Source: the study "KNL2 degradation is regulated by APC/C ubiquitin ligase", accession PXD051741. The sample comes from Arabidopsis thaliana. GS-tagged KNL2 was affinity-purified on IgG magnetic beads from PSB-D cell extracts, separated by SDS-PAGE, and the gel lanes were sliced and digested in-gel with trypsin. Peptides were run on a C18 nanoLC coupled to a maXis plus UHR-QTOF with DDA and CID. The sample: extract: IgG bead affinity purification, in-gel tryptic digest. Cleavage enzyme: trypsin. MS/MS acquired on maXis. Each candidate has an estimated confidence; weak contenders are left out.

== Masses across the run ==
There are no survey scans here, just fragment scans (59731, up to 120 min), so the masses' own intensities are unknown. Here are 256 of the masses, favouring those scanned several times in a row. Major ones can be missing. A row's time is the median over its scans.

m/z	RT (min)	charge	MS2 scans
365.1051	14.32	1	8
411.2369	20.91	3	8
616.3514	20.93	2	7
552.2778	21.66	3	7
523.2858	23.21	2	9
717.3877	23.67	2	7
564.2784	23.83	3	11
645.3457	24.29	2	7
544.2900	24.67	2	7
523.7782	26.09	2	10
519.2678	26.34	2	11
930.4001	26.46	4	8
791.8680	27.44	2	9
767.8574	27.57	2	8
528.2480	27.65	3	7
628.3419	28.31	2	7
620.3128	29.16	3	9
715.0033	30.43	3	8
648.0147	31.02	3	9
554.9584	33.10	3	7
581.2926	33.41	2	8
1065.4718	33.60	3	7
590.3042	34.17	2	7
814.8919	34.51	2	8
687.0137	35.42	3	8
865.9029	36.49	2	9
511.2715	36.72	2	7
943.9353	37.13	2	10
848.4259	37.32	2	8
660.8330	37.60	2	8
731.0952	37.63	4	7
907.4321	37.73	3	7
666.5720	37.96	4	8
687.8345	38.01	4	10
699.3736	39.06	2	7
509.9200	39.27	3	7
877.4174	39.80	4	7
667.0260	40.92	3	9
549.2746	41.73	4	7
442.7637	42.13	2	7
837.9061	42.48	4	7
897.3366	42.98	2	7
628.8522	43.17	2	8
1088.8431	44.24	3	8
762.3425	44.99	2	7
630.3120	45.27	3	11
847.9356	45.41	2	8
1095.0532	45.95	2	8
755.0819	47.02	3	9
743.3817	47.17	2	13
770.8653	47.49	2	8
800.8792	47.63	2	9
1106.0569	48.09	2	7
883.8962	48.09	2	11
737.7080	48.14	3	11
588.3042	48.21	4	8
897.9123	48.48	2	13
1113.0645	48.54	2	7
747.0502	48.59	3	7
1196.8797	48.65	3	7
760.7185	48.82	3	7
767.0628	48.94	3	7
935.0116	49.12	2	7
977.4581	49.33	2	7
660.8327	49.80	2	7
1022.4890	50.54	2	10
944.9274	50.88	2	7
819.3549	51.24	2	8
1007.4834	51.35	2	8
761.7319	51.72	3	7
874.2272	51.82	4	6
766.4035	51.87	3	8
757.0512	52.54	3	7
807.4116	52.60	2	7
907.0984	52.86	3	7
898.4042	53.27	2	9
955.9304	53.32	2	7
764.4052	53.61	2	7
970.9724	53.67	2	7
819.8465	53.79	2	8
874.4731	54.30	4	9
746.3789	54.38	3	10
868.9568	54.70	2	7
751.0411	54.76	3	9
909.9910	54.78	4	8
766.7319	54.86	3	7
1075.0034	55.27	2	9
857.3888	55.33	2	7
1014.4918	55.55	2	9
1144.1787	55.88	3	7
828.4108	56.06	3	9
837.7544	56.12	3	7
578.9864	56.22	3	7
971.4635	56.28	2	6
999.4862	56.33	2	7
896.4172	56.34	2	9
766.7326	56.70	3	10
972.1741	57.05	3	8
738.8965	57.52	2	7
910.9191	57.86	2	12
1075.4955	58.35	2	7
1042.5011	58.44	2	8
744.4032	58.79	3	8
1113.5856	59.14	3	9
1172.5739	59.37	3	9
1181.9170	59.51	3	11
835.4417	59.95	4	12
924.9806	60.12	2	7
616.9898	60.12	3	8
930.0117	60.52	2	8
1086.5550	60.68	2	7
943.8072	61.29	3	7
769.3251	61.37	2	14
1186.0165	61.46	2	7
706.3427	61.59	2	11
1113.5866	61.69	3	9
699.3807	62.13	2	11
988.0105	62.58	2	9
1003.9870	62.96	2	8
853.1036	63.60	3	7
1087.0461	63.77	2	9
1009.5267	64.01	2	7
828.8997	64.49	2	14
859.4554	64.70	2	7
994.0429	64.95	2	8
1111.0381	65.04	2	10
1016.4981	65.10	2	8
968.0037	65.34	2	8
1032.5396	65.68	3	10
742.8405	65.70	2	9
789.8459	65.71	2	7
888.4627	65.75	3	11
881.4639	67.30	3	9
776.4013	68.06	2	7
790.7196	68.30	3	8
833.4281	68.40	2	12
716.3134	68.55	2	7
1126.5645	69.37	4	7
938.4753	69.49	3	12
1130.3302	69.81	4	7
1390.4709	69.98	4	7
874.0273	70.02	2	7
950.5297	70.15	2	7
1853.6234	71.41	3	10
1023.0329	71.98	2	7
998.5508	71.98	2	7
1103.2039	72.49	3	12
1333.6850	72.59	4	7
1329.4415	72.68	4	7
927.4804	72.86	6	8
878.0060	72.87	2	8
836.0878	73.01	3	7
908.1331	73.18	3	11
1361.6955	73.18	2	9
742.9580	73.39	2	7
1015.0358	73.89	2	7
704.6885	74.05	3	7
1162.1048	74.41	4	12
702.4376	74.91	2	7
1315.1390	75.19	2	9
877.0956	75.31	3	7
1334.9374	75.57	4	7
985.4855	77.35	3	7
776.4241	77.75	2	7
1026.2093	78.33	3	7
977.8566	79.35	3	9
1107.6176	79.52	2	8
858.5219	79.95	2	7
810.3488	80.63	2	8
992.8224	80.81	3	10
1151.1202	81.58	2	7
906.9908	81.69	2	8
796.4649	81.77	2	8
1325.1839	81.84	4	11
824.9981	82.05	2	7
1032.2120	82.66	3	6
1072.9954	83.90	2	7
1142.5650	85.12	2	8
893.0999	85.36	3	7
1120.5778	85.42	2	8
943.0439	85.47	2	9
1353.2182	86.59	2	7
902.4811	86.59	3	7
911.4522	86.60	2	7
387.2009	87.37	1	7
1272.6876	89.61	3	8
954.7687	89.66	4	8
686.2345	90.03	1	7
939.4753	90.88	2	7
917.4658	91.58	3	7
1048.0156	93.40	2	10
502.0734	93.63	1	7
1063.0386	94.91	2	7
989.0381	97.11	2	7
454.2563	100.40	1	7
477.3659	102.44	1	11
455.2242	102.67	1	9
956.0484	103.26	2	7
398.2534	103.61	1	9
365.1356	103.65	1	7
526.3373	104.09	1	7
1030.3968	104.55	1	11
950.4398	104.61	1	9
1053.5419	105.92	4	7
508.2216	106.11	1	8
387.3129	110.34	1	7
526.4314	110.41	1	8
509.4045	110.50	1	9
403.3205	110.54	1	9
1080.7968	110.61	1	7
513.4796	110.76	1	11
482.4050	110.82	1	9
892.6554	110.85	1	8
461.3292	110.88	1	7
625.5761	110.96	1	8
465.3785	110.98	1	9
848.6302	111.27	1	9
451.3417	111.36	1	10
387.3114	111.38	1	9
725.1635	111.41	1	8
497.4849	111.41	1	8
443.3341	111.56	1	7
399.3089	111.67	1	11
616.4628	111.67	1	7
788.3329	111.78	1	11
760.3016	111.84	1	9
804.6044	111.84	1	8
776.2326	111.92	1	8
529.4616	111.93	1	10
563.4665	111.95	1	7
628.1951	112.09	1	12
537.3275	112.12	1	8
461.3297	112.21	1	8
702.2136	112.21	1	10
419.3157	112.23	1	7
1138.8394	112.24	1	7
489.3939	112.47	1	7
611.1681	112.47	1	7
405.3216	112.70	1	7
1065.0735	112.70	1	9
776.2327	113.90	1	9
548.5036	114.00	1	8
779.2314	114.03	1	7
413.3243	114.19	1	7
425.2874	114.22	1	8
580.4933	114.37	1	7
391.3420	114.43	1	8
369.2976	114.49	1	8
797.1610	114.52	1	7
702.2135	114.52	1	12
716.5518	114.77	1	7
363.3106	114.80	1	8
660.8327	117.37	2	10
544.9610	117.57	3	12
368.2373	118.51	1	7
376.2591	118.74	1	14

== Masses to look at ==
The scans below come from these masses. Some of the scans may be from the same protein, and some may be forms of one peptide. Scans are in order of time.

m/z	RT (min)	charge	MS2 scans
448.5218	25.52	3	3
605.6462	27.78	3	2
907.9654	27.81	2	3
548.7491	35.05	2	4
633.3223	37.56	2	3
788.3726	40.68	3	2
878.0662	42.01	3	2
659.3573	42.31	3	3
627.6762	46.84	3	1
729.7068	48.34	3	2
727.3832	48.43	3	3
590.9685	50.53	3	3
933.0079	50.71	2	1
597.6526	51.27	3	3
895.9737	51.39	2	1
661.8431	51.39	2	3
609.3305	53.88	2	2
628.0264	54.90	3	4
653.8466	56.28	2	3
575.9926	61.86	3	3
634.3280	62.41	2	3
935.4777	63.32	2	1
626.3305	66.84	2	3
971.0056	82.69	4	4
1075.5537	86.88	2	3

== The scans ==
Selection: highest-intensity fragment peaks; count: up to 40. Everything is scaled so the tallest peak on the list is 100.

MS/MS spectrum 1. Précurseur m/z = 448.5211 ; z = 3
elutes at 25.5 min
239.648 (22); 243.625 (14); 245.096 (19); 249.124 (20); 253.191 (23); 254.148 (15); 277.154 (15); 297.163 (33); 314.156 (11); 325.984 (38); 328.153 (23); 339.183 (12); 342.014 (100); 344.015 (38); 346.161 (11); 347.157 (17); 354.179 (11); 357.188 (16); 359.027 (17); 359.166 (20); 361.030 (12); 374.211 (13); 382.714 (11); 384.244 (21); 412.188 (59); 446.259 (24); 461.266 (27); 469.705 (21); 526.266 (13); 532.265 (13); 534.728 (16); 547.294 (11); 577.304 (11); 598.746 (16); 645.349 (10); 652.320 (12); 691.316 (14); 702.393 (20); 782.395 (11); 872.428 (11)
Annotation:
239.648,y3++
297.163,y4++
412.188,y6++
469.705,y7++
598.746,y9++
461.266,y3-NH3
691.316,y5-NH3
346.161,y5-NH3++
249.124,a2
Leading candidate: FEEDDDDFRR
Estimated confidence: 98%
Protein: Flowering time control protein FCA (C24_LOCUS18204, A0A5S9XUY3)

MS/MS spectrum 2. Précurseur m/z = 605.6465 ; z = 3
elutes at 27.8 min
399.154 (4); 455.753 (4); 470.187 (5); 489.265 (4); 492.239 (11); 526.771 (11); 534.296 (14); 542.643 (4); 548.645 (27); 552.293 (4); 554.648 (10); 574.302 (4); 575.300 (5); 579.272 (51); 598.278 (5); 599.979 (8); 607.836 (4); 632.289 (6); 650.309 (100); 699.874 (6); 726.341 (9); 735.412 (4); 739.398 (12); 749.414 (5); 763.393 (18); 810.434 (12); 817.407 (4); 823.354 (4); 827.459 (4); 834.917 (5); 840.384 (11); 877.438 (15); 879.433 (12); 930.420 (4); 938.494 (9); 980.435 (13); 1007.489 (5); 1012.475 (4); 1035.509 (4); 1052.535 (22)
Annotation:
492.239,y4
579.272,y5
650.309,y6
763.393,y7
877.438,y8
739.398,b7
810.434,b8
938.494,b9
1052.535,b10
526.771,b10++
1035.509,b10-NH3
574.302,b11-H2O++
470.187,int(PDADA)
Leading candidate: VIKPDADAQNIASSTER
Estimated confidence: 90%
Protein: Pre-mRNA-processing factor 39-1 (PRP39-1, Q93ZR3)

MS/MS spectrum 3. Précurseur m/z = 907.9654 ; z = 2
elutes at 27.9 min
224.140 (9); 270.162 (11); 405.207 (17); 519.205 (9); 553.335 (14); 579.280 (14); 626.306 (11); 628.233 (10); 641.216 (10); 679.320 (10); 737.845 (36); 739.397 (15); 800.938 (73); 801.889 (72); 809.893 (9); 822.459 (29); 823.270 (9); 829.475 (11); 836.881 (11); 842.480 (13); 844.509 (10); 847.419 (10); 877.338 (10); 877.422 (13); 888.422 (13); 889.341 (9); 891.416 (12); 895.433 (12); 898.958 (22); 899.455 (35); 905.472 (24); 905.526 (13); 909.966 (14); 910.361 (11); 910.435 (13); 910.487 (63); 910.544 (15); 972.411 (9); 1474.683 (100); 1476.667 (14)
The same neutral mass as scan 2, in a different charge state and at about the same time. Shared peaks include scan 2's b7, y5 and y8.
Annotation:
405.207,y3
579.280,y5
877.422,y8
1474.683,y14
737.845,y14++
801.889,y15++
553.335,b5
739.397,b7
898.958,p-H2O++
899.455,p-NH3++
Leading candidate: VIKPDADAQNIASSTER
Estimated confidence: 90%
Protein: Pre-mRNA-processing factor 39-1 (PRP39-1, Q93ZR3)

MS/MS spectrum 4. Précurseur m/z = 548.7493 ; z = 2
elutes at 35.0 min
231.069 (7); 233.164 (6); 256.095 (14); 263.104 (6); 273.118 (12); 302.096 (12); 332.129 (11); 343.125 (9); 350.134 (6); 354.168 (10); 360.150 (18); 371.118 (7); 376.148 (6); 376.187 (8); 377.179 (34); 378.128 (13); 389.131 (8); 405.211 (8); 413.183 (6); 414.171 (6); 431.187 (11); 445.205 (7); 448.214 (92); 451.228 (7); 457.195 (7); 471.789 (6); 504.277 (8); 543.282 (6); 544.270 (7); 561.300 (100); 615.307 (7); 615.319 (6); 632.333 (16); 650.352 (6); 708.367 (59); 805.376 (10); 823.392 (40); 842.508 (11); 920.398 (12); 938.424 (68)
Annotation:
377.179,y3
448.214,y4
561.300,y5
708.367,y6
823.392,y7
938.424,y8
389.131,b4
273.118,y2-NH3
360.150,y3-NH3
431.187,y4-NH3
544.270,y5-NH3
805.376,y7-H2O
256.095,b3-H2O
371.118,b4-H2O
263.104,int(DF)
302.096,int(ADD)
376.187,int(DFL)
378.128,int(DDF)
Leading candidate: SADDFLASDR
Estimated confidence: 99%
Protein: Pre-mRNA-processing factor 39-1 (PRP39-1, Q93ZR3)

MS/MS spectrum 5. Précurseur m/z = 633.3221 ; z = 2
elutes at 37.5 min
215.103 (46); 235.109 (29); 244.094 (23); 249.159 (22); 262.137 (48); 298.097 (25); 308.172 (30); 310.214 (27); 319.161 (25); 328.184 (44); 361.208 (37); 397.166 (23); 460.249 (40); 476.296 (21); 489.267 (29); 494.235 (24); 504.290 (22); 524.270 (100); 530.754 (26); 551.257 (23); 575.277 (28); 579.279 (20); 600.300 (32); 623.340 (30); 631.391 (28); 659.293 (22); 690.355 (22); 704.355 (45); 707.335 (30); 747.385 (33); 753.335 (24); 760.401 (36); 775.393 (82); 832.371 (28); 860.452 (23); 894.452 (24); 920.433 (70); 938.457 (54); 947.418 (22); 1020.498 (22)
Annotation:
319.161,y3
489.267,y5
704.355,y7
775.393,y8
938.457,y9
215.103,b2
328.184,b3
600.300,y6-NH3
Leading candidate: DVLYASQGIDGK
Estimated confidence: 99%
Protein: Gamma-tubulin complex component 3 (GCP3, Q9FG37)

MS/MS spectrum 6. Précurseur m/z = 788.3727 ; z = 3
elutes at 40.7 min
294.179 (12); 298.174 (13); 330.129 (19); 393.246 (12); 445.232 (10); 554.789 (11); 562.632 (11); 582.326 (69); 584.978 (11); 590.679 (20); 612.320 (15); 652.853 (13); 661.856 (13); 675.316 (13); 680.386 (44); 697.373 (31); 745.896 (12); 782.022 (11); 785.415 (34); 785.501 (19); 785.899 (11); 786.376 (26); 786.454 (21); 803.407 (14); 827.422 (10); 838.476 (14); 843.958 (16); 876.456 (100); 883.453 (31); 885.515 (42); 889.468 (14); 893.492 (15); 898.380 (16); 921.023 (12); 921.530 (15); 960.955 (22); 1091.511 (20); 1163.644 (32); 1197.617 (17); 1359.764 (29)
Annotation:
889.468,y8
445.232,y8++
1091.511,y10
803.407,y15++
960.955,y18++
330.129,b3
Leading candidate: DDVLGEEGKTDIDSPDTTNTIK
Estimated confidence: 60%
Protein: Protein IQ-DOMAIN 32 (IQD32, Q9FXI5), if the peptide is right

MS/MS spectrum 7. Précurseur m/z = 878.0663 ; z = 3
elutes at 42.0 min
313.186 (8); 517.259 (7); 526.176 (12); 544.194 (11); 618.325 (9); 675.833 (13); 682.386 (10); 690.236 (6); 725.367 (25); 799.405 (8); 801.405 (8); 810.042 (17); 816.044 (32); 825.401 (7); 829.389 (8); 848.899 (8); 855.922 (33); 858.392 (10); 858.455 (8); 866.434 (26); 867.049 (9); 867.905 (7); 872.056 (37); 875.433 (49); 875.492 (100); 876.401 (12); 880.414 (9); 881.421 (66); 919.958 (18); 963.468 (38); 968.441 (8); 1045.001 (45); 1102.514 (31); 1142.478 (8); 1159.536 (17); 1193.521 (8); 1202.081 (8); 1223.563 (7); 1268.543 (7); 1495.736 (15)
Annotation:
618.325,y10++
675.833,y11++
725.367,y12++
855.922,y14++
919.958,y15++
963.468,y16++
1045.001,y17++
1102.514,y18++
1159.536,y19++
1223.563,y20++
816.044,y20+++
544.194,b5
690.236,b6-NH3
872.056,p-H2O+++
Leading candidate: GEQNDYSQNFVDTGM(+15.99)RPQNFIR
Estimated confidence: 90%
Protein: N6-adenosine-methyltransferase non-catalytic subunit MTB (MTB, Q94AI4)

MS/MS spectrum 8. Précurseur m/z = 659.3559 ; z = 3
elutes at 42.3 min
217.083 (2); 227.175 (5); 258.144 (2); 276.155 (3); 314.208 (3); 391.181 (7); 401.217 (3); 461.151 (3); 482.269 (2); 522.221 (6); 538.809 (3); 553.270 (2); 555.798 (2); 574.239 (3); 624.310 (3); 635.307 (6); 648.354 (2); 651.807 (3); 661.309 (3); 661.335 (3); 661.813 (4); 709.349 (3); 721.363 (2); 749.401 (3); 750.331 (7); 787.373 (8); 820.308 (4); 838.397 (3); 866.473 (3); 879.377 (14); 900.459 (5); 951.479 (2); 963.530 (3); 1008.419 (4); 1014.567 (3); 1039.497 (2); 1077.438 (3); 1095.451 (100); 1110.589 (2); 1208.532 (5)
Annotation:
553.270,y4
624.310,y5
787.373,y6
900.459,y7
1110.589,y9
555.798,y9++
866.473,b8
963.530,b9
482.269,b9++
538.809,b10++
522.221,b5-NH3
Leading candidate: GKEHSTILPLLYAQYSR
Estimated confidence: 90%
Protein: Pre-mRNA-processing factor 39-1 (PRP39-1, Q93ZR3)

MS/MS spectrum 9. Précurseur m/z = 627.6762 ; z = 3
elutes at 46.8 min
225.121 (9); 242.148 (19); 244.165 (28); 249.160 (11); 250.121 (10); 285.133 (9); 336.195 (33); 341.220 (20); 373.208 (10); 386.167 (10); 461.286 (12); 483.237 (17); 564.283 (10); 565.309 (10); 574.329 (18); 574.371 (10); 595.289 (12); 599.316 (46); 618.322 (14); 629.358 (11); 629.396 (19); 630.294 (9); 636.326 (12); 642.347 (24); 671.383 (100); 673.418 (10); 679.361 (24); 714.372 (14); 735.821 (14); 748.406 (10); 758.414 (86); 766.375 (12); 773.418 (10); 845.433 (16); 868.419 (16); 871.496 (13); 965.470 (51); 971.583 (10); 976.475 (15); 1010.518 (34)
Annotation:
574.329,y5
671.383,y6
336.195,y6++
758.414,y7
871.496,y8
679.361,b6
1010.518,b9
845.433,b8-H2O
Leading candidate: LHPAM(+15.99)LPSFISPSLAQR
Estimated confidence: 90%
Protein: Gamma-tubulin complex component 3 (GCP3, Q9FG37)

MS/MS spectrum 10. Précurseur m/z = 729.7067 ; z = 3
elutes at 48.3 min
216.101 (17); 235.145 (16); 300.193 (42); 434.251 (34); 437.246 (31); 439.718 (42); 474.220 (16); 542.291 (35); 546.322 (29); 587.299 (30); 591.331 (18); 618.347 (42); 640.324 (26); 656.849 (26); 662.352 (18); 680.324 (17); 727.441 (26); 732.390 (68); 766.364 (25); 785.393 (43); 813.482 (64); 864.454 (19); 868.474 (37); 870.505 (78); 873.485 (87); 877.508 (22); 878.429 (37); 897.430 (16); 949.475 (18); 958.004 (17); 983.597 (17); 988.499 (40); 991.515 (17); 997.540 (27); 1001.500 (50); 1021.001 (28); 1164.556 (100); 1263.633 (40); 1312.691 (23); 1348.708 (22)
Annotation:
618.347,y6
868.474,y8
997.540,y9
591.331,y11++
785.393,b15++
1021.001,b20++
640.324,y12-NH3++
587.299,b6-NH3
Leading candidate: RGGLGYGETDALEHLVTEAAK
Estimated confidence: 90%
Protein: Gamma-tubulin complex component 3 (GCP3, Q9FG37)

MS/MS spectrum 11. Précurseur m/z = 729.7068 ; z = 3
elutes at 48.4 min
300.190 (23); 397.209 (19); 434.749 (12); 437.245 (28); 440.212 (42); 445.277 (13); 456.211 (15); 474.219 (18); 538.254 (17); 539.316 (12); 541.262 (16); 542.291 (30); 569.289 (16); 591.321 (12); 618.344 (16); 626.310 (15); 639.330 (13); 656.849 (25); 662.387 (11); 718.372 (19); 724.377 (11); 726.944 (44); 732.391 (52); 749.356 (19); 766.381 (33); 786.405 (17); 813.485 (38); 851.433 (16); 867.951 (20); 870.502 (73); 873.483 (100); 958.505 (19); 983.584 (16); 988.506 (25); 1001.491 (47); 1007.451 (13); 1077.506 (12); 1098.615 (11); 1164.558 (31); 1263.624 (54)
Annotation:
618.344,y6
434.749,y8++
591.321,y11++
1077.506,b11
Leading candidate: RGGLGYGETDALEHLVTEAAK
Estimated confidence: 60%
Protein: Gamma-tubulin complex component 3 (GCP3, Q9FG37), if the peptide is right

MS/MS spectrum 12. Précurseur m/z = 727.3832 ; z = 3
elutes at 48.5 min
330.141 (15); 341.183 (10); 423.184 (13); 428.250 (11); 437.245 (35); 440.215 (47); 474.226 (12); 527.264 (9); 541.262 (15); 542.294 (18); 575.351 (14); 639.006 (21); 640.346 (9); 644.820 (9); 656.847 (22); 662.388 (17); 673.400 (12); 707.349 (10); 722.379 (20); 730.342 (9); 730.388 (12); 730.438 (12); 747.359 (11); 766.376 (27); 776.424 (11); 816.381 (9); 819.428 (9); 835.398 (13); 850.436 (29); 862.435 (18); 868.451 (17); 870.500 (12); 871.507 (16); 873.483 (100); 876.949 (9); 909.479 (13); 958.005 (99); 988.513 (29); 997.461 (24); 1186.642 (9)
Annotation:
575.351,y5
662.388,y6
776.424,y7
873.483,y8
437.245,y8++
988.513,y9
656.847,y12++
876.949,y16++
428.250,b4
542.294,b5
868.451,b8
850.436,b8-H2O
330.141,int(SQN)
440.215,int(PNLD)
Leading candidate: LVSQNPQTPNLDPNSPAFLK
Estimated confidence: 90%
Protein: Gamma-tubulin complex component 3 (GCP3, Q9FG37)

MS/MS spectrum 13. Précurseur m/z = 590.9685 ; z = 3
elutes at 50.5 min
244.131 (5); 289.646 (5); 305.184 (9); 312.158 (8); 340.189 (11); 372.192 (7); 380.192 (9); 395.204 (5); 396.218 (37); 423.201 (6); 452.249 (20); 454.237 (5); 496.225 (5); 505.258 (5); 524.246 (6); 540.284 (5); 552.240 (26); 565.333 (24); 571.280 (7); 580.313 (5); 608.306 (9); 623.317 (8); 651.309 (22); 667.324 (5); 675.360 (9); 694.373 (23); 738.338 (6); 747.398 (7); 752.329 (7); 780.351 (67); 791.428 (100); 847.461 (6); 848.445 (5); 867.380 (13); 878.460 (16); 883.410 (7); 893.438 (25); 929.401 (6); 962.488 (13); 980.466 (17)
Annotation:
305.184,y3
452.249,y4
565.333,y5
694.373,y6
791.428,y7
396.218,y7++
878.460,y8
423.201,b4
552.240,b5
651.309,b6
780.351,b7
893.438,b8
980.466,b9
395.204,a4
524.246,a5
623.317,a6
340.189,int(PEL)
380.192,int(LHE)
Leading candidate: GDLHEVELSPELFGTK
Estimated confidence: 99%
Protein: N6-adenosine-methyltransferase non-catalytic subunit MTB (MTB, Q94AI4)

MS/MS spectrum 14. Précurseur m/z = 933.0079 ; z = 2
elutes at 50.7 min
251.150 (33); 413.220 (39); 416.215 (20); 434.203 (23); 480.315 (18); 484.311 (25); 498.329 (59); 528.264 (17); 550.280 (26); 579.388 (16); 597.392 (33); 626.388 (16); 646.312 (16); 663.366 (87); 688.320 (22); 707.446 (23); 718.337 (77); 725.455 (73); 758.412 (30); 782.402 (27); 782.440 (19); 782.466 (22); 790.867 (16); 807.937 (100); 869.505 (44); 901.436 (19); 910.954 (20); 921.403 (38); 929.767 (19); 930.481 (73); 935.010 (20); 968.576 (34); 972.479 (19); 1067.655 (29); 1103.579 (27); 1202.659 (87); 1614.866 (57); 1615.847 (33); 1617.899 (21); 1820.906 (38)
Annotation:
758.412,y7
1202.659,y11
1614.866,y15
807.937,y15++
251.150,b2
550.280,b5
663.366,b6
413.220,int(PAML)
Leading candidate: LHPAMLPSFISPSLAQR
Estimated confidence: 90%
Protein: Gamma-tubulin complex component 3 (GCP3, Q9FG37)

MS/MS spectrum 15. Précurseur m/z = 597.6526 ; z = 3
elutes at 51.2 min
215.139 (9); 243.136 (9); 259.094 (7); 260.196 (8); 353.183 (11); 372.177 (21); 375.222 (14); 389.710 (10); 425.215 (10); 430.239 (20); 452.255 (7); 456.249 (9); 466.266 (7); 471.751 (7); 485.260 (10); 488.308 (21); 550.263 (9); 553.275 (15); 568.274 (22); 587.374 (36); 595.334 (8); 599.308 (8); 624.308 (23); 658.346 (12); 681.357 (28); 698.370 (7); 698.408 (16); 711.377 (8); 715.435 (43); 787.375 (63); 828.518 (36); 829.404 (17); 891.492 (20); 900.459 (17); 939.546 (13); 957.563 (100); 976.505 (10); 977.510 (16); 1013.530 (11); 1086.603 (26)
Compared with scan 8, the neutral mass is about 185.11 Da lighter. The peaks in common include that scan's y4, y5, y6 and y7. Shifted by that mass, divided by the ion's charge: that scan's b8 to 681.357 (b6 here), b9++ to 389.710 (b7++ here).
Annotation:
425.215,y3
553.275,y4
624.308,y5
787.375,y6
900.459,y7
568.274,b5
681.357,b6
389.710,b7++
891.492,b8
550.263,b5-H2O
Leading candidate: EHSTILPLLYAQYSR
Estimated confidence: 99%
Protein: Pre-mRNA-processing factor 39-1 (PRP39-1, Q93ZR3)

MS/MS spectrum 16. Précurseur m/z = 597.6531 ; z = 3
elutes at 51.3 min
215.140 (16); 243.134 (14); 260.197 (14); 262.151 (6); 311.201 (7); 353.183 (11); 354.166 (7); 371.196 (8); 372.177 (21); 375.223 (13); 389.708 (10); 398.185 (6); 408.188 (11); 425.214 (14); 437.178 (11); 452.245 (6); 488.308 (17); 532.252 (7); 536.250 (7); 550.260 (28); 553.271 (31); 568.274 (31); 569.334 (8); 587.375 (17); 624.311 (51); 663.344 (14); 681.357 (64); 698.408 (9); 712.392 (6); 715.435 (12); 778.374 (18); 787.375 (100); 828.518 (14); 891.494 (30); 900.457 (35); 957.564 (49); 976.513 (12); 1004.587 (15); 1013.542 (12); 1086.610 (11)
The same precursor as scan 15 and at about the same time. The peaks in common include scan 15's b6, b7++, b8, y3, y4, y5, y6 and y7.
Annotation:
262.151,y2
425.214,y3
553.271,y4
624.311,y5
787.375,y6
900.457,y7
1013.542,y8
568.274,b5
681.357,b6
389.708,b7++
891.494,b8
1004.587,b9
408.188,y3-NH3
536.250,y4-NH3
437.178,b4-H2O
550.260,b5-H2O
663.344,b6-H2O
215.140,int(TI)
Leading candidate: EHSTILPLLYAQYSR
Estimated confidence: 99%
Protein: Pre-mRNA-processing factor 39-1 (PRP39-1, Q93ZR3)

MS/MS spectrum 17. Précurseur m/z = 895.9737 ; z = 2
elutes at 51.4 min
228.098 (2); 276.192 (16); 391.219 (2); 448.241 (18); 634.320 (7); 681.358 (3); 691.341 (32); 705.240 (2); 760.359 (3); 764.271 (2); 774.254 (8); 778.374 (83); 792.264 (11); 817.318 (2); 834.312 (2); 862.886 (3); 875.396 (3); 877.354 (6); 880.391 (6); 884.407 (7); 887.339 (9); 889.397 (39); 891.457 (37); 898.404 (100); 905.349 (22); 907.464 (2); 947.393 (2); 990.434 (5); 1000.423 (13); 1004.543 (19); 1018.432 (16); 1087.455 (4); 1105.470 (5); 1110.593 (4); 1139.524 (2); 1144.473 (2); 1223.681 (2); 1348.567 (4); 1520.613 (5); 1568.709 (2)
Annotation:
1110.593,y9
1223.681,y10
681.358,b6
Leading candidate: EHSTILPLLYAQYSR
Estimated confidence: 60%
Next best: YLTLVFNASTLAFMSL (5%)
Different peptides fit this precursor.
Protein: Pre-mRNA-processing factor 39-1 (PRP39-1, Q93ZR3), if the peptide is right

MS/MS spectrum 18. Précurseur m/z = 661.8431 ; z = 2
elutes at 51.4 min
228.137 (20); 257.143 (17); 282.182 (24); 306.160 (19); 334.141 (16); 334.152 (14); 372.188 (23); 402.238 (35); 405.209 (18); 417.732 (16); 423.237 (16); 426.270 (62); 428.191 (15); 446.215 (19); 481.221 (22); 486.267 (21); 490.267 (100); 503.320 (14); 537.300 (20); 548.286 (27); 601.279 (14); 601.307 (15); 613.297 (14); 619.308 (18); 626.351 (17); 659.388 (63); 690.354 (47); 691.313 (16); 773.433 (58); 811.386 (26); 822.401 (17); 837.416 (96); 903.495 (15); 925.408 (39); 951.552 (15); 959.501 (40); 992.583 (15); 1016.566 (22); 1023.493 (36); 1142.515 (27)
Annotation:
490.267,y4
619.308,y5
690.354,y6
837.416,y7
1023.493,y8
486.267,b4
426.270,y4-CH4SO
601.307,y5-H2O
626.351,y6-CH4SO
282.182,b3-H2O
Leading candidate: LSVWFAEPM(+15.99)VK
Estimated confidence: 99%
Protein: Gamma-tubulin complex component 3 (GCP3, Q9FG37)

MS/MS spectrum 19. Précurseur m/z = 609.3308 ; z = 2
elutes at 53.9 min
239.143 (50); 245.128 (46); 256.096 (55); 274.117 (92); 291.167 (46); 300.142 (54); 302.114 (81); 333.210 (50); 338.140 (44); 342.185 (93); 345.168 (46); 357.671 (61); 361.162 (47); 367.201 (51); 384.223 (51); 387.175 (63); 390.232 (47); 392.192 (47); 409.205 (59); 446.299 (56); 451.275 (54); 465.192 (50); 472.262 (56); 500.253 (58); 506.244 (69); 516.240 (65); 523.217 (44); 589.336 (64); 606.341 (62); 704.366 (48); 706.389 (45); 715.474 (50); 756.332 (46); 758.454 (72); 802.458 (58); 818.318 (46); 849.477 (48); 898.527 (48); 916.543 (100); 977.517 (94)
Annotation:
333.210,y3
446.299,y4
715.474,y7
916.543,y9
302.114,b2
898.527,y9-H2O
274.117,a2
384.223,int(NGVL)
Leading candidate: DWSNGVLLVSK
Estimated confidence: 90%
Protein: Gamma-tubulin complex component 3 (GCP3, Q9FG37)

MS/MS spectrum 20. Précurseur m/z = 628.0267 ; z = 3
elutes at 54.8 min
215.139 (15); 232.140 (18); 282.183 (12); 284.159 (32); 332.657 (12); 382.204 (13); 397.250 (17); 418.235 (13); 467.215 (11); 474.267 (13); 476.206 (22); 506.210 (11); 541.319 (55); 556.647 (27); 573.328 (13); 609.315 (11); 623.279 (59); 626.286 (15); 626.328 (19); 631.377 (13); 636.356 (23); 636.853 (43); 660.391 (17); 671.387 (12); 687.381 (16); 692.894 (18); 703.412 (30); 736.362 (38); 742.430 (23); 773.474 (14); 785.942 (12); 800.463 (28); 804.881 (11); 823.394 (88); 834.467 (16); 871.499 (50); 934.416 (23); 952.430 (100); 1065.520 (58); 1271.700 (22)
Annotation:
703.412,y6
1271.700,y12
636.356,y12++
692.894,y13++
742.430,y14++
785.942,y15++
834.467,y16++
556.647,y16+++
215.139,b2
Leading candidate: LTPSVLPDATAIAESLKR
Estimated confidence: 90%
Protein: Gamma-tubulin complex component 3 (GCP3, Q9FG37)

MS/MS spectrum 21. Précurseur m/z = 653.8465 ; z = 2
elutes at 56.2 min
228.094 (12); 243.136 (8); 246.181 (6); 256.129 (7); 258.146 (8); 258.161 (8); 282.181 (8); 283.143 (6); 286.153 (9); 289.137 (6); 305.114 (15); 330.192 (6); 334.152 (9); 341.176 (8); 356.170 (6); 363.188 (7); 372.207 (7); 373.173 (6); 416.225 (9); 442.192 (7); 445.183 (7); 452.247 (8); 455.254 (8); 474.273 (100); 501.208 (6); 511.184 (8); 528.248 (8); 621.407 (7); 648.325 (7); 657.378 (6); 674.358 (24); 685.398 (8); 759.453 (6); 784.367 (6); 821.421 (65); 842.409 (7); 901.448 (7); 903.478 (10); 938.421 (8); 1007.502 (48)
Compared with scan 18, the neutral mass is about 15.99 Da lighter. Moved by the same mass: scan 18's y4 to 474.273, y6 to 674.358, y7 to 821.421, y8 to 1007.502.
Annotation:
246.181,y2
474.273,y4
674.358,y6
821.421,y7
1007.502,y8
282.181,b3-H2O
258.161,int(VW-CO)
286.153,int(VW)
Leading candidate: LSVWFAEPMVK
Estimated confidence: 99%
Protein: Gamma-tubulin complex component 3 (GCP3, Q9FG37)

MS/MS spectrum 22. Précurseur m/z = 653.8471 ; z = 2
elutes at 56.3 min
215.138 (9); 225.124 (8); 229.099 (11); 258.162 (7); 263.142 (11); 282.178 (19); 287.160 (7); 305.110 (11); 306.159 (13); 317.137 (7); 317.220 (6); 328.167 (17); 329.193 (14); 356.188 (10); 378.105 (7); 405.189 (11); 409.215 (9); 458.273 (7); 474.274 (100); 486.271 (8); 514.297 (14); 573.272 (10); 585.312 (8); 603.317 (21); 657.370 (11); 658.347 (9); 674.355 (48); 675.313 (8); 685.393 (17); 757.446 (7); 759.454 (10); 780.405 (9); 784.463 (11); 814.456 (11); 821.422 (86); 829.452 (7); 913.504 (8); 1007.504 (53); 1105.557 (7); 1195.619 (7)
The same precursor as scan 21 and at about the same time. The peaks in common include scan 21's y4, y6, y7 and y8.
Annotation:
474.274,y4
603.317,y5
674.355,y6
821.422,y7
1007.504,y8
486.271,b4
585.312,y5-H2O
282.178,b3-H2O
458.273,a4
229.099,int(PM)
328.167,int(PMV)
Leading candidate: LSVWFAEPMVK
Estimated confidence: 99%
Protein: Gamma-tubulin complex component 3 (GCP3, Q9FG37)

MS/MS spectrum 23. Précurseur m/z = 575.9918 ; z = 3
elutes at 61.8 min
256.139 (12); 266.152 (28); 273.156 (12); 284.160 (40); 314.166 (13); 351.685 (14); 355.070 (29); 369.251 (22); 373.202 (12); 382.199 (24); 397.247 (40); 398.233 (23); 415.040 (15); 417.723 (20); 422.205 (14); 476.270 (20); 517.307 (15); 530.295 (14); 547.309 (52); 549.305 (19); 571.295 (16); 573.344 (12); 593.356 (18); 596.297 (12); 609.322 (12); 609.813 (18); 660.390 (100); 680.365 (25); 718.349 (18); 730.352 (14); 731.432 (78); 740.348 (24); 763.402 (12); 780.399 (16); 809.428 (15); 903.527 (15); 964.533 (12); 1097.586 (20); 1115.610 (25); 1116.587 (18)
Annotation:
476.270,y4
547.309,y5
660.390,y6
731.432,y7
903.527,y9
1115.610,y11
1097.586,y11-H2O
549.305,y11-H2O++
593.356,b6-H2O
266.152,int(PSV-H2O)
284.160,int(PSV)
397.247,int(PSVL)
609.322,int(PSVLPD)
Leading candidate: LTPSVLPDATAIAESLK
Estimated confidence: 90%
Protein: Gamma-tubulin complex component 3 (GCP3, Q9FG37)

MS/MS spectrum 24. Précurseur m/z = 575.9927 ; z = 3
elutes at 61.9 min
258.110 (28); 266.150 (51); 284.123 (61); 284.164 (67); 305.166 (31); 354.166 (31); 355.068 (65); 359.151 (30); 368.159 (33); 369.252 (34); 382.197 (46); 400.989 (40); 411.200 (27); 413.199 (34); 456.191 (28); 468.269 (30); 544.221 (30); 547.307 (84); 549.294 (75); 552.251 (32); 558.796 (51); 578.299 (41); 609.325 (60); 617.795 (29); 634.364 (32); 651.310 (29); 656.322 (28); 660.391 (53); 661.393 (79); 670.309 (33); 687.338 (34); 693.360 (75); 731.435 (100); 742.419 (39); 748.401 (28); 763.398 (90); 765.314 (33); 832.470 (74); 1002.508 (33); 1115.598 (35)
Same precursor as scan 23 and at about the same time. The peaks in common include that scan's y5, y6, y7 and y11.
Annotation:
547.307,y5
660.391,y6
731.435,y7
832.470,y8
1115.598,y11
549.294,y11-H2O++
284.123,int(PDA)
609.325,int(PSVLPD)
Leading candidate: LTPSVLPDATAIAESLK
Estimated confidence: 90%
Protein: Gamma-tubulin complex component 3 (GCP3, Q9FG37)

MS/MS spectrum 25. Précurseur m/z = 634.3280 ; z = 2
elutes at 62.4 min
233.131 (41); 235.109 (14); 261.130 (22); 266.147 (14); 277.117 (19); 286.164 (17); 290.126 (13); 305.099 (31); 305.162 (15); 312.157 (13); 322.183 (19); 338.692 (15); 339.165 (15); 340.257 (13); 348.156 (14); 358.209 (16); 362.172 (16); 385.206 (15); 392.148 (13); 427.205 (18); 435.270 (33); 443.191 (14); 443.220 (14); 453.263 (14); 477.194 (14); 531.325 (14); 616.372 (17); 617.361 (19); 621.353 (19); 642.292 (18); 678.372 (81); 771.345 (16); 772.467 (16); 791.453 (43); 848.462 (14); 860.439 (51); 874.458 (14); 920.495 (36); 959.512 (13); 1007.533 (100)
Annotation:
322.183,y2
435.270,y3
621.353,y4
678.372,y5
791.453,y6
920.495,y7
1007.533,y8
261.130,b2
348.156,b3
477.194,b4
305.162,y2-NH3
233.131,a2
Leading candidate: M(+15.99)LSELGWLFR
Estimated confidence: 99%
Protein: Gamma-tubulin complex component 3 (GCP3, Q9FG37)

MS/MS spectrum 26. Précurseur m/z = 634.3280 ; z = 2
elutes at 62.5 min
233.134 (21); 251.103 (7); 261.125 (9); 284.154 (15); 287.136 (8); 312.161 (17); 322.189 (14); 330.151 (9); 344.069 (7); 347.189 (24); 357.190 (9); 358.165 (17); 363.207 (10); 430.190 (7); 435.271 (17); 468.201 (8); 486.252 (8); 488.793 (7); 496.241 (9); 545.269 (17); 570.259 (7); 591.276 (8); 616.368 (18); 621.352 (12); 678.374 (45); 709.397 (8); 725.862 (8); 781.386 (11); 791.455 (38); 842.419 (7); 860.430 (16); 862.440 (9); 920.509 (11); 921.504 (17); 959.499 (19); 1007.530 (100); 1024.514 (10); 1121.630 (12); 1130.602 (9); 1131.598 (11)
The same precursor as scan 25 and at about the same time. The peaks in common include scan 25's b2, y2, y3, y4, y5, y6, y7 and y8.
Annotation:
322.189,y2
435.271,y3
621.352,y4
678.374,y5
791.455,y6
920.509,y7
1007.530,y8
261.125,b2
330.151,b3-H2O
233.134,a2
357.190,int(LGW)
Leading candidate: M(+15.99)LSELGWLFR
Estimated confidence: 99%
Protein: Gamma-tubulin complex component 3 (GCP3, Q9FG37)

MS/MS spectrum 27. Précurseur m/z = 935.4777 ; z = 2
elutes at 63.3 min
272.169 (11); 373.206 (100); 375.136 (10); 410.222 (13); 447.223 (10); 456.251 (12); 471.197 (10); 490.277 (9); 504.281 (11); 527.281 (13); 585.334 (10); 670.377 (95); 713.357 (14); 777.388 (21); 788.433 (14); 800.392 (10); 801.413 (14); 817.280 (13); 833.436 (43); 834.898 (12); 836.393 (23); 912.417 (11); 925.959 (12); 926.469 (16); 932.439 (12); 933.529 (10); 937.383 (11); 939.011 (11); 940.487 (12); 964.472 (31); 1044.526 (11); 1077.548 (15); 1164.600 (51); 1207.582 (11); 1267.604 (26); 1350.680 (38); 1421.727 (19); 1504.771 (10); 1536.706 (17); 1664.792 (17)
Annotation: nothing assigned
Leading candidate: not identified

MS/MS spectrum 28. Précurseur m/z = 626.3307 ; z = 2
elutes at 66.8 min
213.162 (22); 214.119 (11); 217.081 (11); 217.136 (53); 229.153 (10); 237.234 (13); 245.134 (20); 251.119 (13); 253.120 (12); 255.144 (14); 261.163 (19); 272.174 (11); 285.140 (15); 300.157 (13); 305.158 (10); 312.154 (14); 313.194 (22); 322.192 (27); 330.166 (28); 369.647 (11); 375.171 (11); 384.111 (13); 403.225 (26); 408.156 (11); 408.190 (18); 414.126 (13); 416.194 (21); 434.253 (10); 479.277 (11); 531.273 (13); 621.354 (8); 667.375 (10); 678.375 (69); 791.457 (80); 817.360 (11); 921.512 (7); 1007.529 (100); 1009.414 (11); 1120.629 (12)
Relative to scan 25, the neutral mass is about 15.99 Da lighter. Recurring here: scan 25's y2, y4, y5, y6 and y8. Moved by the same mass: scan 25's b2 to 245.134.
Annotation:
322.192,y2
621.354,y4
678.375,y5
791.457,y6
1007.529,y8
1120.629,y9
245.134,b2
305.158,y2-NH3
217.136,a2
217.081,int(SE)
261.163,int(LF)
300.157,int(ELG)
330.166,int(LSE)
Leading candidate: MLSELGWLFR
Estimated confidence: 99%
Protein: Gamma-tubulin complex component 3 (GCP3, Q9FG37)

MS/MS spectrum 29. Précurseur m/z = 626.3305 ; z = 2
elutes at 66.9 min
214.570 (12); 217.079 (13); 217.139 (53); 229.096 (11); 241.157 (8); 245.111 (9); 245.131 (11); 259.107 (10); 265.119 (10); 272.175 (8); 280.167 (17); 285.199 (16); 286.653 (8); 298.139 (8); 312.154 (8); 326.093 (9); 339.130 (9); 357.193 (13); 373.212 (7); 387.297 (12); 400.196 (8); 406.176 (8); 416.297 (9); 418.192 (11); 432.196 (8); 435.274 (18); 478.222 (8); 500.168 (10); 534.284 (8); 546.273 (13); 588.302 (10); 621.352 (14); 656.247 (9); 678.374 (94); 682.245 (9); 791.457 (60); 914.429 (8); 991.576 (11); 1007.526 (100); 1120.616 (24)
The same precursor as scan 28 and at about the same time. Recurring here: scan 28's b2, y4, y5, y6, y8 and y9.
Annotation:
435.274,y3
621.352,y4
678.374,y5
791.457,y6
1007.526,y8
1120.616,y9
245.131,b2
217.139,a2
357.193,int(LGW)
Leading candidate: MLSELGWLFR
Estimated confidence: 99%
Protein: Gamma-tubulin complex component 3 (GCP3, Q9FG37)

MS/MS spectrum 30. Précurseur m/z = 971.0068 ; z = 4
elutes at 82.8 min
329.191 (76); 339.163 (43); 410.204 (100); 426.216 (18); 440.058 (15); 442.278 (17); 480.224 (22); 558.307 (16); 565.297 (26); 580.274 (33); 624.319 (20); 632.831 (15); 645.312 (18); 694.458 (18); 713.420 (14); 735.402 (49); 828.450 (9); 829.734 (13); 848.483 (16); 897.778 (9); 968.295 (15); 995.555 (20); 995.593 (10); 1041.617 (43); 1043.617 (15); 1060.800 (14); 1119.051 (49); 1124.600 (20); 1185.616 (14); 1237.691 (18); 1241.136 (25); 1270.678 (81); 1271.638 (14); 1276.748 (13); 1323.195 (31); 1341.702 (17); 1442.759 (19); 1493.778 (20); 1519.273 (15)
Annotation:
565.297,y5
735.402,y7
848.483,y8
995.555,y9
1124.600,y10
1237.691,y11
1185.616,y20++
1323.195,y23++
1241.136,b23++
1270.678,y22-H2O++
1493.778,b15-H2O
1119.051,b21-H2O++
Leading candidate: VIKPDADAQNIASSTEREELSLIYIEFLGIFGDVK
Estimated confidence: 90%
Protein: Pre-mRNA-processing factor 39-1 (PRP39-1, Q93ZR3)

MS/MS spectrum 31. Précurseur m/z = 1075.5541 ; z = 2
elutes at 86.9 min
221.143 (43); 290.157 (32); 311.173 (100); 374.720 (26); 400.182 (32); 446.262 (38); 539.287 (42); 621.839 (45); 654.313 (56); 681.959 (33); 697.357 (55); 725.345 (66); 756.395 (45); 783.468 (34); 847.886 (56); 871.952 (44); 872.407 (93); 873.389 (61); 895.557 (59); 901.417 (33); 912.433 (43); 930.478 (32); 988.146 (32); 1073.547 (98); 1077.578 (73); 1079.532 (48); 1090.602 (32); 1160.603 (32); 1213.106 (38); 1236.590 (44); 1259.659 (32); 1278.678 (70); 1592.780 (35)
Annotation:
446.262,y4
1278.678,y11
311.173,b3
539.287,b5
654.313,b6
725.345,b7
872.407,b8
697.357,a7
400.182,int(GNLD)
Leading candidate: (+26.02)-LGNLDDAFSLYEQVIAVEK
Estimated confidence: 40%
Protein: Pre-mRNA-processing factor 39-1 (PRP39-1, Q93ZR3), if the peptide is right

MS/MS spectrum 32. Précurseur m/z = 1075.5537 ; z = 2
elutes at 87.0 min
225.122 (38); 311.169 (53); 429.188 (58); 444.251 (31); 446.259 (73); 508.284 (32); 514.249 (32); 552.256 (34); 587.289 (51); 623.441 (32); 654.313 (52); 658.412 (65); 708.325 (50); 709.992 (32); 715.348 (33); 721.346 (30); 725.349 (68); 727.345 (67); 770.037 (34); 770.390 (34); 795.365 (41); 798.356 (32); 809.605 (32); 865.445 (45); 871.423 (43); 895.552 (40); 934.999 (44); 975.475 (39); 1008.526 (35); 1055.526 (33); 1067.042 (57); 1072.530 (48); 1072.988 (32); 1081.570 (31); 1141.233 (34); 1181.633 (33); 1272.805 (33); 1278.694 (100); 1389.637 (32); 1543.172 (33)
Annotation:
446.259,y4
658.412,y6
1278.694,y11
311.169,b3
654.313,b6
725.349,b7
1072.530,b10
708.325,b7-NH3
1067.042,p-NH3++
Leading candidate: (+26.02)-LGNLDDAFSLYEQVIAVEK
Estimated confidence: 40%
Protein: Pre-mRNA-processing factor 39-1 (PRP39-1, Q93ZR3), if the peptide is right

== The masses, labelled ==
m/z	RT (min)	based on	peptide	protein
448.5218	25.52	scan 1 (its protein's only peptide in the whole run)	FEEDDDDFRR	Flowering time control protein FCA (A0A5S9XUY3) (rests on one peptide)
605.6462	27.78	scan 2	VIKPDADAQNIASSTER	PRP39-1
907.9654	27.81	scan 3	VIKPDADAQNIASSTER	PRP39-1
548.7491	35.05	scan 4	SADDFLASDR	PRP39-1
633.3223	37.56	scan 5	DVLYASQGIDGK	GCP3
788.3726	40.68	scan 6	DDVLGEEGKTDIDSPDTTNTIK (uncertain)	IQD32, if the peptide is right
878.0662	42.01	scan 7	GEQNDYSQNFVDTGM(+15.99)RPQNFIR	MTB
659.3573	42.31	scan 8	GKEHSTILPLLYAQYSR	PRP39-1
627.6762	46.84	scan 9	LHPAM(+15.99)LPSFISPSLAQR	GCP3
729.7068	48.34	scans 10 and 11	RGGLGYGETDALEHLVTEAAK	GCP3
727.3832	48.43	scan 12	LVSQNPQTPNLDPNSPAFLK	GCP3
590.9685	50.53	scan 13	GDLHEVELSPELFGTK	MTB
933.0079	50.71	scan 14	LHPAMLPSFISPSLAQR	GCP3
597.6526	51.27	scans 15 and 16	EHSTILPLLYAQYSR	PRP39-1
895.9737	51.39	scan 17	EHSTILPLLYAQYSR (uncertain)	PRP39-1, if the peptide is right
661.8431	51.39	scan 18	LSVWFAEPM(+15.99)VK	GCP3
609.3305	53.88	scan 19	DWSNGVLLVSK	GCP3
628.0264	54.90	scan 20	LTPSVLPDATAIAESLKR	GCP3
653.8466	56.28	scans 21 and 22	LSVWFAEPMVK	GCP3
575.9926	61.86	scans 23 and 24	LTPSVLPDATAIAESLK	GCP3
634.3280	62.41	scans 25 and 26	M(+15.99)LSELGWLFR	GCP3
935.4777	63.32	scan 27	no label	-
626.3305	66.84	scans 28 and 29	MLSELGWLFR	GCP3
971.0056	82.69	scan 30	VIKPDADAQNIASSTEREELSLIYIEFLGIFGDVK	PRP39-1
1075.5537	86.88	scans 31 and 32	(+26.02)-LGNLDDAFSLYEQVIAVEK (only a guess)	PRP39-1, if the peptide is right

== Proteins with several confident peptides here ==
- Scans 2, 3, 4, 8, 15, 16 and 30: 5 peptides of Pre-mRNA-processing factor 39-1 (PRP39-1, Q93ZR3). These scans cover residues 497-513, 569-603 and 629-638 of its 768 residues. Scans 17, 31 and 32 may belong here too.
- Scans 5, 9, 10, 12, 14, 18, 19, 20, 21, 22, 23, 24, 25, 26, 28 and 29: 9 peptides of Gamma-tubulin complex component 3 (GCP3, Q9FG37). These scans cover residues 20-39, 52-69, 151-161, 192-203, 232-241, 310-320, 408-424 and 461-481 of its 838 residues. Scan 11 may belong here too.
- Scans 7 and 13: 2 peptides of N6-adenosine-methyltransferase non-catalytic subunit MTB (MTB, Q94AI4). These scans cover residues 565-586 and 622-637 of its 775 residues.